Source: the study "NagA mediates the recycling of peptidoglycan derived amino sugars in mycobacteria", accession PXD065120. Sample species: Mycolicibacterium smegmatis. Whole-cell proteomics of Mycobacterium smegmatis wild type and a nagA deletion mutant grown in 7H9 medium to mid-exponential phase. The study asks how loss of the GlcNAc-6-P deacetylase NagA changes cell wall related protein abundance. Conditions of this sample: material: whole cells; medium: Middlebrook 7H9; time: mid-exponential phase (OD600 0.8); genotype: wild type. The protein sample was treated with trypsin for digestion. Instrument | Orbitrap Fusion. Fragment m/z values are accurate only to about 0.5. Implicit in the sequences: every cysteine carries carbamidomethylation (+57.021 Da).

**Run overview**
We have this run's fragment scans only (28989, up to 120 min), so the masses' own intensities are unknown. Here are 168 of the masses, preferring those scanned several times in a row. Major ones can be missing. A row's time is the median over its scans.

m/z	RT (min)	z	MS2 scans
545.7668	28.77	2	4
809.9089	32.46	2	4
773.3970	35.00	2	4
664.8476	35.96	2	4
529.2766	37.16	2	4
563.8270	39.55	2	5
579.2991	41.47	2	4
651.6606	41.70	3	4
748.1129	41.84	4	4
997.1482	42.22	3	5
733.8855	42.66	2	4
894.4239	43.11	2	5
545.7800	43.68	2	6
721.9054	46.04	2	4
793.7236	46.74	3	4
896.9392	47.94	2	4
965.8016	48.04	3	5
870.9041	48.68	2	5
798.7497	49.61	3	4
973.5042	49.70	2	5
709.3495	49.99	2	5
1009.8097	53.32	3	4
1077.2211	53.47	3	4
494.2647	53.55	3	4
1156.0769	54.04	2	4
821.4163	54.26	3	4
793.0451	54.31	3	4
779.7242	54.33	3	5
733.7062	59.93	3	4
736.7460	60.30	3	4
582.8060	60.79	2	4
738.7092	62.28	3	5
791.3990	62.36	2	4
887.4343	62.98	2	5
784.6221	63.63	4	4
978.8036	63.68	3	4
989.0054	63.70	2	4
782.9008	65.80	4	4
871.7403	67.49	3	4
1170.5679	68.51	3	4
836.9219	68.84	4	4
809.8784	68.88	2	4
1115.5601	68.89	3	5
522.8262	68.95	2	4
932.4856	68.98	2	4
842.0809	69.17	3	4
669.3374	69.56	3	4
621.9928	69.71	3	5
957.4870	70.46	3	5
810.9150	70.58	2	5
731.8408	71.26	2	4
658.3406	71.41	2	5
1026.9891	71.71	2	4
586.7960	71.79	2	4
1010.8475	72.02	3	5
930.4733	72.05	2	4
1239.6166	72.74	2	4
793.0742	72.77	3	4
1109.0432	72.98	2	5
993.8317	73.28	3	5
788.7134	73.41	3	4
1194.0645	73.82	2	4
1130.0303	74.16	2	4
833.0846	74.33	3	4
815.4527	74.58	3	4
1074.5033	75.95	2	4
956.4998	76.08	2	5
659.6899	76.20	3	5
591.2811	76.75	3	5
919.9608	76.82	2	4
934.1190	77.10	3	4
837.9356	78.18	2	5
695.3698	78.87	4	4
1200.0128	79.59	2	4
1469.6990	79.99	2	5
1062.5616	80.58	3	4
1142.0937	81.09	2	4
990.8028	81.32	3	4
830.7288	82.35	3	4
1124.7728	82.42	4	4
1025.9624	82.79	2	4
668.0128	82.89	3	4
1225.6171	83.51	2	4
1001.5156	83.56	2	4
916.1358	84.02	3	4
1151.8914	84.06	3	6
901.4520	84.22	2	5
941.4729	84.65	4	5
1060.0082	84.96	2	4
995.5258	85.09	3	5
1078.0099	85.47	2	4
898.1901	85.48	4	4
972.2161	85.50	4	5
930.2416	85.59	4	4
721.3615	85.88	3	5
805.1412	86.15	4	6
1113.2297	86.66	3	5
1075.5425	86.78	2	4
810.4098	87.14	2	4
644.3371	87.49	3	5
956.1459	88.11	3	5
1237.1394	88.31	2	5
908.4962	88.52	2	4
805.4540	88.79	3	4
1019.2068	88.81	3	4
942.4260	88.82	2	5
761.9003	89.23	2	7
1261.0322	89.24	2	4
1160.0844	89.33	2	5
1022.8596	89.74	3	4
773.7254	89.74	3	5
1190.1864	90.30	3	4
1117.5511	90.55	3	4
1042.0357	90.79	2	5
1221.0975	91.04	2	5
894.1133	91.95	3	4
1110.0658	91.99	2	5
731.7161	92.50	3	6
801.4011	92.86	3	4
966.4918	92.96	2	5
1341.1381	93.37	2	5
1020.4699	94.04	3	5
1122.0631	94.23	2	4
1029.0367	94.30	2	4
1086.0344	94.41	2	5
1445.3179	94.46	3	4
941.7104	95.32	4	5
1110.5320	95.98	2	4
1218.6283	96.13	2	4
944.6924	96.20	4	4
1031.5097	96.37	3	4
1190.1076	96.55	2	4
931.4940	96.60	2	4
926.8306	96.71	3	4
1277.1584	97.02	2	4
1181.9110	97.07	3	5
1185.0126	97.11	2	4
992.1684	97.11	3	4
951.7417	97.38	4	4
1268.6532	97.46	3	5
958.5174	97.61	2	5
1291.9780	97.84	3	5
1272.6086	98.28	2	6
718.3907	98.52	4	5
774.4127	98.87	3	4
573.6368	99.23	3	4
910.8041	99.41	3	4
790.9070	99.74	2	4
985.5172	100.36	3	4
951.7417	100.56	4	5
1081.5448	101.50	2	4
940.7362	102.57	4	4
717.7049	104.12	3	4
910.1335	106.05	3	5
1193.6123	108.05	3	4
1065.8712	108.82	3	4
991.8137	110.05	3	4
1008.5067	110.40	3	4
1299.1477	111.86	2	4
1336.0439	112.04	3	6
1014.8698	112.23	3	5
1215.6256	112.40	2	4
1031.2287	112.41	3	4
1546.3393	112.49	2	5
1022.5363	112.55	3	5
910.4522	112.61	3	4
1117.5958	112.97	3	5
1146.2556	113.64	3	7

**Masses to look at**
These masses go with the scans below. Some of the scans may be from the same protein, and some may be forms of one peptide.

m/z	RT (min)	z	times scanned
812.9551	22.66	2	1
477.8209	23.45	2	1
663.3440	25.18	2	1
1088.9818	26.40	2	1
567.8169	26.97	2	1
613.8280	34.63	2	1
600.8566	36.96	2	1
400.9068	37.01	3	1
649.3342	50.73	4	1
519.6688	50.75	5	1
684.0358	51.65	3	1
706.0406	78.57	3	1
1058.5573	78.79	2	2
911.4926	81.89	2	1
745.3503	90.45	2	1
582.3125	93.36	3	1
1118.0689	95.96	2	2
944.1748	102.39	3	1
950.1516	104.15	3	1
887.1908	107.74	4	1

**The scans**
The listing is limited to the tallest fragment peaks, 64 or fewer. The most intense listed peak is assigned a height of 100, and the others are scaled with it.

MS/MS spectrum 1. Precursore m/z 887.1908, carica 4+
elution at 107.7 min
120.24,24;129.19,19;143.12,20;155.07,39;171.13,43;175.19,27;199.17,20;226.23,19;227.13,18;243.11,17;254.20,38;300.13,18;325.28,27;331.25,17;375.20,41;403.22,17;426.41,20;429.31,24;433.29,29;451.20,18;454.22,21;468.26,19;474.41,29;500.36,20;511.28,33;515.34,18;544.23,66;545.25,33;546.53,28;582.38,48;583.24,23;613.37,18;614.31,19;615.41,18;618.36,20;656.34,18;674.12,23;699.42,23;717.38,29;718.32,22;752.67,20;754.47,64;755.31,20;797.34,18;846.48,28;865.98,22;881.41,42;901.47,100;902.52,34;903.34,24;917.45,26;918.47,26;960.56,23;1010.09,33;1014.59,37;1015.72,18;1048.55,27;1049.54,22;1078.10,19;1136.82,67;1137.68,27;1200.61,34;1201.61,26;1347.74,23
Fragment annotation:
* 120.24 = imm(F)
* 171.13 = a2
* 175.19 = y1
* 199.17 = b2
* 403.22 = b4
* 454.22 = y4
* 474.41 = a5
* 511.28 = y5
* 582.38 = y6
* 583.24 = y6 isotope
* 754.47 = y8
* 755.31 = y8 isotope
* 901.47 = y9
* 902.52 = y9 isotope
* 1014.59 = y10
* 1015.72 = y10 isotope
* 1048.55 = y33+++
* 1200.61 = y12
* 1201.61 = y12 isotope
* 1347.74 = y13
Call: VVGFVASAPGFGGQPGVVNGASELFGEIFGDAGAHAR as its M+1 isotope (90%)
Protein: Endoribonuclease L-PSP family (MSMEI_6031, I7FUB6)

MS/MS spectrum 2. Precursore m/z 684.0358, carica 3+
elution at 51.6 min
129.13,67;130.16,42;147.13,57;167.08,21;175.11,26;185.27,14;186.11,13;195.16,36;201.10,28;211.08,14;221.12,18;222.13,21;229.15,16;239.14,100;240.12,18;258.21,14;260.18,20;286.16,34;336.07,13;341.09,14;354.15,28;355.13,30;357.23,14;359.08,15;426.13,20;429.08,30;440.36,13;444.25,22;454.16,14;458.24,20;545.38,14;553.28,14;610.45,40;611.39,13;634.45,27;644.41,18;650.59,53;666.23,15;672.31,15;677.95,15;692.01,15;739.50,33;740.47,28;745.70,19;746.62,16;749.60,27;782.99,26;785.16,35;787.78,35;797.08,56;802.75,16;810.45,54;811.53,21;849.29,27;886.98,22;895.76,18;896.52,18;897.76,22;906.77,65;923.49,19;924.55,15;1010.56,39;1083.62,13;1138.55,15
Fragment annotation:
* 129.13 = y1-H2O
* 147.13 = y1
* 211.08 = a2
* 221.12 = b2-H2O
* 239.14 = b2
* 260.18 = y2
* 286.16 = y5++
* 336.07 = b3-H2O
* 354.15 = b3
* 458.24 = y4
* 553.28 = b5
* 634.45 = y12++
* 650.59 = y18+++
* 692.01 = y13++
* 749.60 = y14++
* 785.16 = y15++
* 797.08 = b15++
* 849.29 = y16++
* 886.98 = b17-H2O++
* 896.52 = b8
* 906.77 = y17++
* 1083.62 = y10
Call: THDKADDIAALRDGLPTLK (99%)
Protein: Acetoacetyl-CoA synthase (MSMEG_6024, A0R511)

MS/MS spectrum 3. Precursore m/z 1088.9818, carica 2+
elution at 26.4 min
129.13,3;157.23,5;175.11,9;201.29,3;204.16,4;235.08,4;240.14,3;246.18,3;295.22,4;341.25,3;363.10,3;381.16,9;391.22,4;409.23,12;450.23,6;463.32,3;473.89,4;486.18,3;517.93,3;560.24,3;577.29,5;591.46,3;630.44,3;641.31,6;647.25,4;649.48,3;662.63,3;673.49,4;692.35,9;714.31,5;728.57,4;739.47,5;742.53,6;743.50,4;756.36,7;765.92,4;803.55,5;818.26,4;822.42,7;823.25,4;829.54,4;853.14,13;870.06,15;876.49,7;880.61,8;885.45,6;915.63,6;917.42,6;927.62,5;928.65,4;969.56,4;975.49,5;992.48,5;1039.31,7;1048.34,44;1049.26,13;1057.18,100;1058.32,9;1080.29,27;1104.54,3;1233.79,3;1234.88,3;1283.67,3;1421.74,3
Fragment annotation:
* 175.11 = y1
* 381.16 = a4
* 391.22 = b4-H2O
* 409.23 = b4
* 641.31 = y4
* 649.48 = y10++
* 756.36 = y5
* 1080.29 = parent-H2O++
* 1421.74 = b14
Call: EAAHPTTGDESLPDDRYM[Oxidation]R (90%)
Protein: Luciferase-like domain-containing protein (MSMEG_5520, A0R3L9)

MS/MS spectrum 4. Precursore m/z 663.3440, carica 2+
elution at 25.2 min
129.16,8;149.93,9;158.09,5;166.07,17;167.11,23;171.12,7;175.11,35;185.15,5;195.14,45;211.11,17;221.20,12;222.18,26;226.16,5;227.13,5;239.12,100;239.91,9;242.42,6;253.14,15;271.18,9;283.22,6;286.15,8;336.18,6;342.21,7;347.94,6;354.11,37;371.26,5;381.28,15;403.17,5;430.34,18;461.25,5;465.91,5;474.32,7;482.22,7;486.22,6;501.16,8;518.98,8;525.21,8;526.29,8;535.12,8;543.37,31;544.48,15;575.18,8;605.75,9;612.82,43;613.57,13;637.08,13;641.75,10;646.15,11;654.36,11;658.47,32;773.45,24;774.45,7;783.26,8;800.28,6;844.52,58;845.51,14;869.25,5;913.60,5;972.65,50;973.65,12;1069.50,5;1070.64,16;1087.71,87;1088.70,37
Fragment annotation:
* 158.09 = y1-NH3
* 175.11 = y1
* 211.11 = a2
* 221.20 = b2-H2O
* 222.18 = b2-NH3
* 239.12 = b2
* 271.18 = y2-NH3
* 336.18 = b3-H2O
* 342.21 = y3-NH3
* 354.11 = b3
* 430.34 = y4
* 482.22 = b4
* 526.29 = y5-NH3
* 543.37 = y5
* 612.82 = y11++
* 654.36 = parent-H2O++
* 658.47 = y6
* 773.45 = y7
* 774.45 = y7 isotope
* 783.26 = b7
* 844.52 = y8
* 845.51 = y8 isotope
* 972.65 = y9
* 973.65 = y9 isotope
* 1070.64 = y10-NH3
* 1087.71 = y10
* 1088.70 = y10 isotope
Call: THDKADDIAALR (99%)
Protein: Acetoacetyl-CoA synthase (MSMEG_6024, A0R511)

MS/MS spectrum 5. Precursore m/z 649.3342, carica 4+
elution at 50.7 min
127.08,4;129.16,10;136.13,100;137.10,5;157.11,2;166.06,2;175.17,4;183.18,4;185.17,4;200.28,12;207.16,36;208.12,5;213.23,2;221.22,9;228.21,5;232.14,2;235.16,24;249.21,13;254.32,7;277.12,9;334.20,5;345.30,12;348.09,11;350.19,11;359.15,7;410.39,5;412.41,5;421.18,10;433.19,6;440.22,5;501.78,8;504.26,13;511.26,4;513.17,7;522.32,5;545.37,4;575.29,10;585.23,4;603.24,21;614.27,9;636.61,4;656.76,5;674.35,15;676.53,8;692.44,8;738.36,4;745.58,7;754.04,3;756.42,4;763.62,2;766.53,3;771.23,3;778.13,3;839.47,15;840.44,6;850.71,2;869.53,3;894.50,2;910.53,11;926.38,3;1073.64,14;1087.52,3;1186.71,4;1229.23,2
Fragment annotation:
* 136.13 = imm(Y)
* 175.17 = y1
* 185.17 = b2
* 277.12 = b5++
* 738.36 = b7-H2O
* 756.42 = b7
* 763.62 = y6
* 839.47 = b8-H2O
* 840.44 = b8-H2O isotope
* 869.53 = y14++
* 1087.52 = b10-H2O
Call: LADDHGFTTFYVPEHTHIPIKR (99%)
Protein: Luciferase-like domain-containing protein (MSMEG_5520, A0R3L9)

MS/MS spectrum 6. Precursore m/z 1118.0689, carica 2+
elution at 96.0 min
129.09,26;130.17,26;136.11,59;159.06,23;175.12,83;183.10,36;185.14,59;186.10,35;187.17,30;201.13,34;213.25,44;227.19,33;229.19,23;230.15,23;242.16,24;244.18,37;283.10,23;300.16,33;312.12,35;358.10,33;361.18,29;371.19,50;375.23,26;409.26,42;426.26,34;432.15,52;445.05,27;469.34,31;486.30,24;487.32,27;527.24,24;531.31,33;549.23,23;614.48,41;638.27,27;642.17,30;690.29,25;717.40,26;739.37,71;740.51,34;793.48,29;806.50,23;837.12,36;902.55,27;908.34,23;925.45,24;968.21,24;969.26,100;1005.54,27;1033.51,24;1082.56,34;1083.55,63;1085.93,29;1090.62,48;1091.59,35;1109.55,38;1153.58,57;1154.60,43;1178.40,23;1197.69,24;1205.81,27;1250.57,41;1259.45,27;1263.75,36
Fragment annotation:
* 159.06 = imm(W)
* 175.12 = y1
* 283.10 = b3-NH3
* 300.16 = b3
* 371.19 = b4
* 426.26 = y4
* 527.24 = b5
* 739.37 = b7
* 740.51 = b7 isotope
* 806.50 = y14++
* 908.34 = b8-NH3
* 925.45 = b8
* 1033.51 = y18++
* 1082.56 = y10
* 1153.58 = b10
* 1154.60 = b10 isotope
* 1197.69 = y11
Call: IGEARPDWLDWAQLSAPGPR (99%)
Protein: Acetoacetyl-CoA synthase (MSMEG_6024, A0R511)

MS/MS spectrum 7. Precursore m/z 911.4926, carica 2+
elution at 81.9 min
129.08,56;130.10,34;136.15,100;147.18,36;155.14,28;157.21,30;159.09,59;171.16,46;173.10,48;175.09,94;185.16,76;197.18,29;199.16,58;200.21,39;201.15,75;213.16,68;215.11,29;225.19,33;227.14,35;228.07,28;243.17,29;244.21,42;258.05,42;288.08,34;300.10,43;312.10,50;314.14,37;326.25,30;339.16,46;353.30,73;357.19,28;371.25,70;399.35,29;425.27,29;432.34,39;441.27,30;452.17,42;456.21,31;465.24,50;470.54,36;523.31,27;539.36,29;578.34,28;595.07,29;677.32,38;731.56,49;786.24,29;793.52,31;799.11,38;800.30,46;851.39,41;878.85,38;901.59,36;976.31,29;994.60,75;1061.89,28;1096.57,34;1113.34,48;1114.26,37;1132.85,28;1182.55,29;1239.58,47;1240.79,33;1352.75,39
Fragment annotation:
* 129.08 = y1-H2O
* 136.15 = imm(Y)
* 147.18 = y1
* 171.16 = b2
* 371.25 = b4
* 465.24 = y4
* 578.34 = y5
* 677.32 = y6
* 994.60 = y9
* 1182.55 = y11
* 1239.58 = y12
* 1352.75 = y13
Call: IGVTVLGTSPGYVLACSK (99%)
Protein: Acetoacetyl-CoA synthase (MSMEG_6024, A0R511)

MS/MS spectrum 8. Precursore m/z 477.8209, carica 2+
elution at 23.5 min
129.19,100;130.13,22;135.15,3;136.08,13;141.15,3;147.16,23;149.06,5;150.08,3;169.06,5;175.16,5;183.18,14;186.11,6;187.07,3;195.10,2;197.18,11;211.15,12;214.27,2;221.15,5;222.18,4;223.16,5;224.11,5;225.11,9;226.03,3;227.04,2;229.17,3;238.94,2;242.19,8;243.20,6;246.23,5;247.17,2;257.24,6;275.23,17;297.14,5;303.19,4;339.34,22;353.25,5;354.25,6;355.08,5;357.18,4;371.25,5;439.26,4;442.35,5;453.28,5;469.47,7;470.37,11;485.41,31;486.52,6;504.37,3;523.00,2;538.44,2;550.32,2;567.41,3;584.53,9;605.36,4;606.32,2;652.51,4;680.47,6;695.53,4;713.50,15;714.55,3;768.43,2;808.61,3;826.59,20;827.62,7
Fragment annotation:
* 129.19 = y1-H2O
* 147.16 = y1
* 214.27 = a2
* 225.11 = b2-NH3
* 242.19 = b2
* 257.24 = y2-H2O
* 275.23 = y2
* 353.25 = b3-H2O
* 354.25 = b3-NH3
* 371.25 = b3
* 442.35 = a4
* 453.28 = b4-NH3
* 470.37 = b4
* 485.41 = y4
* 486.52 = y4 isotope
* 550.32 = b5-NH3
* 584.53 = y5
* 652.51 = a6
* 680.47 = b6
* 695.53 = y6-H2O
* 713.50 = y6
* 714.55 = y6 isotope
* 826.59 = y7
* 827.62 = y7 isotope
Call: KLEVPIKK (99%)
Protein: Acetoacetyl-CoA synthase (MSMEG_6024, A0R511)

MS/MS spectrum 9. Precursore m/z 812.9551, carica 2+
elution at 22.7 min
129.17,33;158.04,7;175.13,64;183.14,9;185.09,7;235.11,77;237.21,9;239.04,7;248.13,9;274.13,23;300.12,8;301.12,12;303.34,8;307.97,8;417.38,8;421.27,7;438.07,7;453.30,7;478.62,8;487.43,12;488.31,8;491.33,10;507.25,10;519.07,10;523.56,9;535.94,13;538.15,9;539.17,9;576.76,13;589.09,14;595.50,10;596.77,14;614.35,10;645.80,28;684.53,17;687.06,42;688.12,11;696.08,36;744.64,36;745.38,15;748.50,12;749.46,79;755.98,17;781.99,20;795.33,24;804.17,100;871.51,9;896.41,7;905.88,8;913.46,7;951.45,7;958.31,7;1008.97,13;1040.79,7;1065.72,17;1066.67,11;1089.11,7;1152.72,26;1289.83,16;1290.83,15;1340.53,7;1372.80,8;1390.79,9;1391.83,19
Fragment annotation:
* 158.04 = y1-NH3
* 175.13 = y1
* 235.11 = b2
* 303.34 = y2
* 487.43 = y4
* 687.06 = y13-H2O++
* 696.08 = y13++
* 744.64 = y14++
* 804.17 = parent-H2O++
* 871.51 = y8
* 951.45 = b9-NH3
* 1065.72 = y10
* 1066.67 = y10 isotope
* 1152.72 = y11
* 1289.83 = y12
* 1290.83 = y12 isotope
* 1372.80 = y13-H2O
* 1390.79 = y13
Call: HPTHSGHLTVAALKR (99%)
Protein: Fatty-acid-CoA ligase FadD8 (fadD8, I7G308)

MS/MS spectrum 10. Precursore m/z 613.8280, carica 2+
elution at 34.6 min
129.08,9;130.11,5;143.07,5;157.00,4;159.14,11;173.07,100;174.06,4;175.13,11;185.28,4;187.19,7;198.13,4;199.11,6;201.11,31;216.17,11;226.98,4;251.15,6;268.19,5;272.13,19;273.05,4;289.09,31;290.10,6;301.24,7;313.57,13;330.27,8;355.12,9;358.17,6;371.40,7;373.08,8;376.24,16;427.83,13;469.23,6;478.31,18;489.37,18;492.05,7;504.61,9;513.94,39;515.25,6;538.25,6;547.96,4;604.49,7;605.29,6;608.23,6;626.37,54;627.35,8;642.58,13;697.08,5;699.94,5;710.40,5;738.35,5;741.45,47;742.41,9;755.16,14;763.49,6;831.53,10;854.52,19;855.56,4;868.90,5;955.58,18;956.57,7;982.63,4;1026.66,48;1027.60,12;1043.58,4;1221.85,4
Fragment annotation:
* 173.07 = a2
* 175.13 = y1
* 201.11 = b2
* 272.13 = b3 or y3-NH3
* 289.09 = y3
* 313.57 = y6++
* 355.12 = b4-H2O
* 358.17 = y4-H2O
* 371.40 = y7++
* 376.24 = y4
* 427.83 = y8++
* 478.31 = y9++
* 489.37 = y5
* 513.94 = y10++
* 626.37 = y6
* 627.35 = y6 isotope
* 710.40 = a7
* 738.35 = b7
* 741.45 = y7
* 742.41 = y7 isotope
* 854.52 = y8
* 855.56 = y8 isotope
* 955.58 = y9
* 956.57 = y9 isotope
* 1026.66 = y10
* 1027.60 = y10 isotope
Call: SIATLDHLSGGR (99%)
Protein: Luciferase-like domain-containing protein (MSMEG_5520, A0R3L9)

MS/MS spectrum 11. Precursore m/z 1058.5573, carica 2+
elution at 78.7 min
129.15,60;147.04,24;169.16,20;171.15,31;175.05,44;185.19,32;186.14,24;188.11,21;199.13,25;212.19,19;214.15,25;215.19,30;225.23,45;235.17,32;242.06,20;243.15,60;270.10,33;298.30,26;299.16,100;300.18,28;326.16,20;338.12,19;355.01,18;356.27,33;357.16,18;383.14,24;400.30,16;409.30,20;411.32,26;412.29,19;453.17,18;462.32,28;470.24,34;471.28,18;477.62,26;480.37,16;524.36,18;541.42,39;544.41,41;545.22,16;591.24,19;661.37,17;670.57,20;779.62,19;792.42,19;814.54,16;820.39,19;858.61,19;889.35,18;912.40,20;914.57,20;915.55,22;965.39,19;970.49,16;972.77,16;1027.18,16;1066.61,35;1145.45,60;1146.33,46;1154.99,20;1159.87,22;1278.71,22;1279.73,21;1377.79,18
Fragment annotation:
* 129.15 = y1-H2O
* 147.04 = y1
* 171.15 = b2
* 299.16 = b3
* 524.36 = b5-NH3
* 541.42 = b5
* 779.62 = y7 or y15-H2O++
* 820.39 = b8-H2O
* 965.39 = y9
* 1066.61 = y10
* 1278.71 = y12
* 1279.73 = y12 isotope
* 1377.79 = y13
Call: LGQLEPTVLVTADGYHFAGK (99%)
Protein: Acetoacetyl-CoA synthase (MSMEG_6024, A0R511)

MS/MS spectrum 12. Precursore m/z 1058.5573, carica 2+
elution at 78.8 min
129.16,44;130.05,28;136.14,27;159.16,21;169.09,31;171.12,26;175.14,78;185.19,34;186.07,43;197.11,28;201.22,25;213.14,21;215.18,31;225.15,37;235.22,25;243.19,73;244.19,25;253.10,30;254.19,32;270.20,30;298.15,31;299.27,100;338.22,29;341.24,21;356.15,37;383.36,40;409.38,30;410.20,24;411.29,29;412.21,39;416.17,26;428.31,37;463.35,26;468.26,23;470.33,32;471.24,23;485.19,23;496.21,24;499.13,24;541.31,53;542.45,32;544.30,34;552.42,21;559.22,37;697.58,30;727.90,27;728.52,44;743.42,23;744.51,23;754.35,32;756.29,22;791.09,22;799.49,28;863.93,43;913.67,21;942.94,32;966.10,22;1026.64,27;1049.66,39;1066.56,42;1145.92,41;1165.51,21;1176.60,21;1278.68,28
The same precursor as scan 11 and at about the same time. Shared peaks include scan 11's b2, b3, b5, y10 and y12.
Fragment annotation:
* 129.16 = y1-H2O
* 136.14 = imm(Y)
* 171.12 = b2
* 186.07 = y2-H2O
* 299.27 = b3
* 412.21 = b4
* 541.31 = b5
* 559.22 = y5
* 1049.66 = parent-H2O++
* 1066.56 = y10
* 1165.51 = y11
* 1278.68 = y12
Call: LGQLEPTVLVTADGYHFAGK (90%)
Protein: Acetoacetyl-CoA synthase (MSMEG_6024, A0R511)

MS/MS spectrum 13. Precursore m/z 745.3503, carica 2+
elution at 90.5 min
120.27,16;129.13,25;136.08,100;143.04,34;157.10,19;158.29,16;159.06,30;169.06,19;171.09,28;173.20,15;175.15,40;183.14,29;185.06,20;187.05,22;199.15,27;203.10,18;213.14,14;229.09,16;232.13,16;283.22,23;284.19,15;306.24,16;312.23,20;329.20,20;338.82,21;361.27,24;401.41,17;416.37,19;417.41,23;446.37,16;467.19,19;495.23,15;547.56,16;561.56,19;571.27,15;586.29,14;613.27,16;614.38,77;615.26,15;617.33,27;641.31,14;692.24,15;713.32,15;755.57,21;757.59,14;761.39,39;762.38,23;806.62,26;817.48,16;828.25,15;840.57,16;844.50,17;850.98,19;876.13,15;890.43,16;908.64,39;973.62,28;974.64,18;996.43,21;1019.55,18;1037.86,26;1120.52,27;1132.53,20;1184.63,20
Fragment annotation:
* 120.27 = imm(F)
* 136.08 = imm(Y)
* 143.04 = b2
* 157.10 = y1-H2O
* 159.06 = imm(W)
* 175.15 = y1
* 306.24 = b3
* 361.27 = y2
* 614.38 = y5
* 615.26 = y5 isotope
* 761.39 = y6
* 762.38 = y6 isotope
* 908.64 = y7
* 973.62 = b8
* 974.64 = b8 isotope
* 1019.55 = y8-H2O
* 1184.63 = y9
Call: AAYFEM[Oxidation]FPGVWR (99%)
Protein: Acetoacetyl-CoA synthase (MSMEG_6024, A0R511)

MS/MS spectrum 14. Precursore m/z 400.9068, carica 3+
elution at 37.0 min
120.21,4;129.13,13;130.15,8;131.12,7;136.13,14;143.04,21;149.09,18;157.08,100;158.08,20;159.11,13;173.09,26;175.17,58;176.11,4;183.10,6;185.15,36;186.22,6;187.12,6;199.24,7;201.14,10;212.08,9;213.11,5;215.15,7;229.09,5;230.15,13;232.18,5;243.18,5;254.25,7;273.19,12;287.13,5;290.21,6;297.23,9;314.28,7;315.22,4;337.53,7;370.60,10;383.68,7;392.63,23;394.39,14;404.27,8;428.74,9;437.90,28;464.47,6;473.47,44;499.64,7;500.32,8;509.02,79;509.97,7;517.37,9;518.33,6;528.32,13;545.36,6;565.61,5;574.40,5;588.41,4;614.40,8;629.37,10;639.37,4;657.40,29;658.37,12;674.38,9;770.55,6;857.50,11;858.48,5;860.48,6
Fragment annotation:
* 157.08 = a2 or y1-H2O
* 175.17 = y1
* 185.15 = b2
* 273.19 = y4++
* 314.28 = y2-NH3
* 394.39 = y6++
* 437.90 = y7++
* 473.47 = y8++
* 509.02 = y9++
* 528.32 = y4-NH3
* 545.36 = y4
* 565.61 = y10++
* 657.40 = y5-NH3
* 658.37 = y5-NH3 isotope
* 674.38 = y5
* 857.50 = y7-NH3
* 858.48 = y7-NH3 isotope
Call: ALAASIETLRR (99%)
Protein: Transcriptional regulator, MarR family protein (MSMEG_1492, A0QSI6)

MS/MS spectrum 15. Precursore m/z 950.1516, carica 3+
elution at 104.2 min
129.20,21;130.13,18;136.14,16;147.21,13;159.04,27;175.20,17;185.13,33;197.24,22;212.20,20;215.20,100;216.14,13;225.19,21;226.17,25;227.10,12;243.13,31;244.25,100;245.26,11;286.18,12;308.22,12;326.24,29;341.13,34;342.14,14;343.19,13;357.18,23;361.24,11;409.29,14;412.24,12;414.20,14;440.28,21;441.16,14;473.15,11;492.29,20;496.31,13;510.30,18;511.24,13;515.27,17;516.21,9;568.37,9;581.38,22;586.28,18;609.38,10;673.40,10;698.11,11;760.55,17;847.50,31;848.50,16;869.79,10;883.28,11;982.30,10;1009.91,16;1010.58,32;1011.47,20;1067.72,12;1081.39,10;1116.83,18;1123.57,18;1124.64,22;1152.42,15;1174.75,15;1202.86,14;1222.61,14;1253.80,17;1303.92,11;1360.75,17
Fragment annotation:
* 136.14 = imm(Y)
* 147.21 = y1
* 159.04 = imm(W)
* 215.20 = a2
* 243.13 = b2
* 244.25 = y2
* 326.24 = b3-H2O
* 357.18 = y3
* 414.20 = y4
* 515.27 = y5
* 586.28 = y16+++
* 673.40 = y7
* 760.55 = y8
* 847.50 = y9
* 848.50 = y9 isotope
* 1010.58 = y10
* 1011.47 = y10 isotope
* 1116.83 = y20++
* 1123.57 = y11
* 1152.42 = y21++
* 1202.86 = y22++
* 1222.61 = y12
* 1303.92 = y24++
Call: ELTTTAVDFDHPLWVLYSSGTTGLPK (99%)
Protein: Acetoacetyl-CoA synthase (MSMEG_6024, A0R511)

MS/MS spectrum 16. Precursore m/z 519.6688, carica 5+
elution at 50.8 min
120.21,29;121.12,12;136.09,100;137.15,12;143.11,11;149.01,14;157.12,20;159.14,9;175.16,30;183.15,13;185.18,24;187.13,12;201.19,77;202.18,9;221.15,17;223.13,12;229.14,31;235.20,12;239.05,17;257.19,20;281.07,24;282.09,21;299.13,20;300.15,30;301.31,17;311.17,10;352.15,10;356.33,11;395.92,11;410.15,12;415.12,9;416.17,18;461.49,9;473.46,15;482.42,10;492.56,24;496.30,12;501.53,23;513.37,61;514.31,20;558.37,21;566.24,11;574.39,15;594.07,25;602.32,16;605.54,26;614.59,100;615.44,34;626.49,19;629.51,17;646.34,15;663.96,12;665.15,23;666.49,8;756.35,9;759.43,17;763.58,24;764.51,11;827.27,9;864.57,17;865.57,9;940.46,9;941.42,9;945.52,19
The same neutral mass as scan 5, in a different charge state and at about the same time. The peaks in common include scan 5's b2, b7, y1 and y6.
Fragment annotation:
* 120.21 = imm(F)
* 136.09 = imm(Y)
* 157.12 = y1-H2O or a2
* 175.16 = y1
* 185.18 = b2
* 257.19 = y4++
* 300.15 = b3
* 501.53 = y8++
* 513.37 = y4
* 514.31 = y4 isotope
* 614.59 = y10++
* 626.49 = y5
* 663.96 = y11++
* 756.35 = b7
* 763.58 = y6
* 764.51 = y6 isotope
* 864.57 = y7
* 865.57 = y7 isotope
* 940.46 = b9-H2O
Call: LADDHGFTTFYVPEHTHIPIKR (99%)
Protein: Luciferase-like domain-containing protein (MSMEG_5520, A0R3L9)

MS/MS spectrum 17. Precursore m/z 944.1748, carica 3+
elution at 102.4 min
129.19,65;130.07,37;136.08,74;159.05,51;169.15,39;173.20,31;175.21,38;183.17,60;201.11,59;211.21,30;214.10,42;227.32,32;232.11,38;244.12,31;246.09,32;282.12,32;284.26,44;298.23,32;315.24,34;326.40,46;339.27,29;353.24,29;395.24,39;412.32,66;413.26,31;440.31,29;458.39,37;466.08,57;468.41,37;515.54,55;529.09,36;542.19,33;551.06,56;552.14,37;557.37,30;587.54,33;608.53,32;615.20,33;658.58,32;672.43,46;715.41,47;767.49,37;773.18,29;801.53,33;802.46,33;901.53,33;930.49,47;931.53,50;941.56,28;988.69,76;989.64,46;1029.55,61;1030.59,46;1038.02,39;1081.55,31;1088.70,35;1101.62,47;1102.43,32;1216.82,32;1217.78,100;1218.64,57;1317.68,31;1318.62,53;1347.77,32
Fragment annotation:
* 136.08 = imm(Y)
* 159.05 = imm(W)
* 175.21 = y1
* 214.10 = y2-H2O
* 232.11 = y2
* 440.31 = y4-H2O
* 458.39 = y4
* 672.43 = b13++
* 715.41 = y6
* 767.49 = b7
* 773.18 = y14++
* 801.53 = y15++
* 901.53 = y7
* 930.49 = b8
* 988.69 = y8
* 989.64 = y8 isotope
* 1029.55 = b9
* 1030.59 = b9 isotope
* 1101.62 = y9
* 1102.43 = y9 isotope
* 1317.68 = y11
Call: TDRPAILYVAEGGAVTDISWKELLGR (99%)
Protein: Acetoacetyl-CoA synthase (MSMEG_6024, A0R511)

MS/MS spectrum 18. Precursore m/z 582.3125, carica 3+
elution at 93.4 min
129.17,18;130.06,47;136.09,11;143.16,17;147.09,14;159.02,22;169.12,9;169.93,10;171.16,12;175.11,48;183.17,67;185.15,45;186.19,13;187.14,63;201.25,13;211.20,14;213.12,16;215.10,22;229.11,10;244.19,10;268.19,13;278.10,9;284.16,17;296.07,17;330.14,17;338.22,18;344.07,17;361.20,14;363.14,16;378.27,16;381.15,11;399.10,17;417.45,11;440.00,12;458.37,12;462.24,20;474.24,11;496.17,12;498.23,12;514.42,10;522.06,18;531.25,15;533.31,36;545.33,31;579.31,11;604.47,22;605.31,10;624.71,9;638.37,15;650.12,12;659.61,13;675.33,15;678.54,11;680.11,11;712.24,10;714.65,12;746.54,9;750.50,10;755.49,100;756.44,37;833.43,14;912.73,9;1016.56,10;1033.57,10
Fragment annotation:
* 159.02 = imm(W)
* 175.11 = y1
* 187.14 = a2
* 215.10 = b2
* 330.14 = b3
* 338.22 = y7++
* 363.14 = y3
* 417.45 = y9++
* 462.24 = y4
* 474.24 = y10++
* 533.31 = y5
* 604.47 = y6
* 605.31 = y6 isotope
* 675.33 = y7
* 833.43 = y9
* 1016.56 = y11-NH3
* 1033.57 = y11
Call: TLDPWVSLGTAAAVTSR (99%)
Protein: Luciferase-like domain-containing protein (MSMEG_5520, A0R3L9)

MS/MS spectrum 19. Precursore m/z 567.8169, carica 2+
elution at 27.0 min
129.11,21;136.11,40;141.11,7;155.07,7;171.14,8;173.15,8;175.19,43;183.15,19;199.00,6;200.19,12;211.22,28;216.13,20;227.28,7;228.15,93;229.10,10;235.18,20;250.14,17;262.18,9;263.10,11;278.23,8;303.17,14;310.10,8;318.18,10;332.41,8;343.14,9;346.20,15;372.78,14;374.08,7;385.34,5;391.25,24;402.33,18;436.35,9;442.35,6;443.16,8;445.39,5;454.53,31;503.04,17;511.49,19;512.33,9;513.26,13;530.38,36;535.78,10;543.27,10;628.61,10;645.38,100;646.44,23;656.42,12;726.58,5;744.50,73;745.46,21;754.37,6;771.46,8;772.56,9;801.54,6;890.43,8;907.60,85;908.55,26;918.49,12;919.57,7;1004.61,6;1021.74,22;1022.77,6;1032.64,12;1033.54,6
Fragment annotation:
* 136.11 = imm(Y)
* 175.19 = y1
* 200.19 = a2
* 211.22 = b2-NH3
* 228.15 = b2
* 303.17 = y2
* 372.78 = y6++
* 374.08 = b3-NH3
* 385.34 = y3-NH3
* 391.25 = b3
* 402.33 = y3
* 445.39 = y7-H2O++
* 454.53 = y7++
* 511.49 = y8++
* 530.38 = y4
* 645.38 = y5
* 646.44 = y5 isotope
* 726.58 = y6-H2O
* 744.50 = y6
* 745.46 = y6 isotope
* 890.43 = y7-NH3
* 907.60 = y7
* 908.55 = y7 isotope
* 1004.61 = y8-NH3
Call: LNYVDQVKR (99%)
Protein: Acetoacetyl-CoA synthase (MSMEG_6024, A0R511)

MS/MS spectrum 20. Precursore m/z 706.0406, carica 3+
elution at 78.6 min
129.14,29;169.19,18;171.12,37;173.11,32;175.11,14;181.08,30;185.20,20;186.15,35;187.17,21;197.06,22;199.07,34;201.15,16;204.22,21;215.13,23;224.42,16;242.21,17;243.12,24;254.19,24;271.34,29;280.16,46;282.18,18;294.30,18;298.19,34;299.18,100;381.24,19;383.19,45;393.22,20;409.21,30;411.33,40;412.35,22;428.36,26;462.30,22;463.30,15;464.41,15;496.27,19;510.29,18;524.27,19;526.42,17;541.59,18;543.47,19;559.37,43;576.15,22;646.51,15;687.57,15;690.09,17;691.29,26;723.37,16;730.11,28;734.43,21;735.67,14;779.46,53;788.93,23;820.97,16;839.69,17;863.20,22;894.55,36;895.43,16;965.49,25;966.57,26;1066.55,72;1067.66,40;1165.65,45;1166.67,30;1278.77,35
Same neutral mass as scan 11, at another charge and at about the same time. Shared peaks include scan 11's b2, b3, y9, y10 and y12.
Fragment annotation:
* 129.14 = y1-H2O
* 171.12 = b2
* 186.15 = y2-H2O
* 204.22 = y2
* 280.16 = y5++
* 282.18 = b3-NH3
* 299.18 = b3
* 559.37 = y5
* 779.46 = y7
* 894.55 = y8
* 895.43 = y8 isotope
* 965.49 = y9
* 1066.55 = y10
* 1067.66 = y10 isotope
* 1165.65 = y11
* 1166.67 = y11 isotope
* 1278.77 = y12
Call: LGQLEPTVLVTADGYHFAGK (99%)
Protein: Acetoacetyl-CoA synthase (MSMEG_6024, A0R511)

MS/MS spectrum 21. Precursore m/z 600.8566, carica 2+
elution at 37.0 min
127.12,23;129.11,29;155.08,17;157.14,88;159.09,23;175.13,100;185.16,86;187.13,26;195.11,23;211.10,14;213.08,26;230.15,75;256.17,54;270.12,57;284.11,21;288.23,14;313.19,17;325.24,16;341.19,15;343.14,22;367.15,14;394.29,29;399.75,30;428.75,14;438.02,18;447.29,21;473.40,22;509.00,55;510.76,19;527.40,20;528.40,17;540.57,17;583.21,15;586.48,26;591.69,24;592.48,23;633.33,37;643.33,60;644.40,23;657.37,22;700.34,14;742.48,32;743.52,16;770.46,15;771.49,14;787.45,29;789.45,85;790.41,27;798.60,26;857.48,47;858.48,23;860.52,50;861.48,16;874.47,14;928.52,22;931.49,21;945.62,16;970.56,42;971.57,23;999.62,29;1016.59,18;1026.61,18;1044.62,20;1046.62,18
Same neutral mass as scan 14, at another charge and at about the same time. Recurring here: that scan's b2, y1, y6++, y7++, y8++ and y9++.
Fragment annotation:
* 157.14 = a2
* 175.13 = y1
* 185.16 = b2
* 256.17 = b3
* 313.19 = y2-H2O
* 394.29 = y6++
* 438.02 = y7++
* 473.40 = y8++
* 509.00 = y9++
* 527.40 = b6
* 657.37 = y5-NH3
* 770.46 = y6-NH3
* 787.45 = y6
* 874.47 = y7
* 928.52 = y8-NH3
* 945.62 = y8
* 1016.59 = y9
* 1026.61 = b10
Call: ALAASIETLRR (99%)
Protein: Transcriptional regulator, MarR family protein (MSMEG_1492, A0QSI6)

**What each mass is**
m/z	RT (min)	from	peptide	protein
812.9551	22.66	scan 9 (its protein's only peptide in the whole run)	HPTHSGHLTVAALKR	fadD8 (rests on one peptide)
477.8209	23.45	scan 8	KLEVPIKK	Acetoacetyl-CoA synthase (A0R511)
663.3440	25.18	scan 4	THDKADDIAALR	Acetoacetyl-CoA synthase (A0R511)
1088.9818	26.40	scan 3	EAAHPTTGDESLPDDRYM[Oxidation]R	Luciferase-like domain-containing protein (A0R3L9)
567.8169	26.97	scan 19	LNYVDQVKR	Acetoacetyl-CoA synthase (A0R511)
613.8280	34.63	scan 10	SIATLDHLSGGR	Luciferase-like domain-containing protein (A0R3L9)
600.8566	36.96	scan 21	ALAASIETLRR	Transcriptional regulator, MarR family protein (A0QSI6)
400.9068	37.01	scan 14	ALAASIETLRR	Transcriptional regulator, MarR family protein (A0QSI6)
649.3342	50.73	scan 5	LADDHGFTTFYVPEHTHIPIKR	Luciferase-like domain-containing protein (A0R3L9)
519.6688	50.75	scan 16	LADDHGFTTFYVPEHTHIPIKR	Luciferase-like domain-containing protein (A0R3L9)
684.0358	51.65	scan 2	THDKADDIAALRDGLPTLK	Acetoacetyl-CoA synthase (A0R511)
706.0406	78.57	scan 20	LGQLEPTVLVTADGYHFAGK	Acetoacetyl-CoA synthase (A0R511)
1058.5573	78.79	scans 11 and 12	LGQLEPTVLVTADGYHFAGK	Acetoacetyl-CoA synthase (A0R511)
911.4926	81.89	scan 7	IGVTVLGTSPGYVLACSK	Acetoacetyl-CoA synthase (A0R511)
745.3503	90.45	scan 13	AAYFEM[Oxidation]FPGVWR	Acetoacetyl-CoA synthase (A0R511)
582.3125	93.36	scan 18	TLDPWVSLGTAAAVTSR	Luciferase-like domain-containing protein (A0R3L9)
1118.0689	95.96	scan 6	IGEARPDWLDWAQLSAPGPR	Acetoacetyl-CoA synthase (A0R511)
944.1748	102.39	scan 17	TDRPAILYVAEGGAVTDISWKELLGR	Acetoacetyl-CoA synthase (A0R511)
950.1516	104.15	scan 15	ELTTTAVDFDHPLWVLYSSGTTGLPK	Acetoacetyl-CoA synthase (A0R511)
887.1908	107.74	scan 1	VVGFVASAPGFGGQPGVVNGASELFGEIFGDAGAHAR as its M+1 isotope	Endoribonuclease L-PSP family (I7FUB6)

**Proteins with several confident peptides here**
- Scans 2, 4, 6, 7, 8, 11, 12, 13, 15, 17, 19 and 20: 10 peptides of Acetoacetyl-CoA synthase (MSMEG_6024, A0R511). These scans cover residues 84-92, 96-121, 180-218, 226-271, 346-363, 482-493 and 606-613 of its 644 residues.
- Scans 3, 5, 10, 16 and 18: 4 peptides of Luciferase-like domain-containing protein (MSMEG_5520, A0R3L9). These scans cover residues 22-79 and 100-111 of its 282 residues.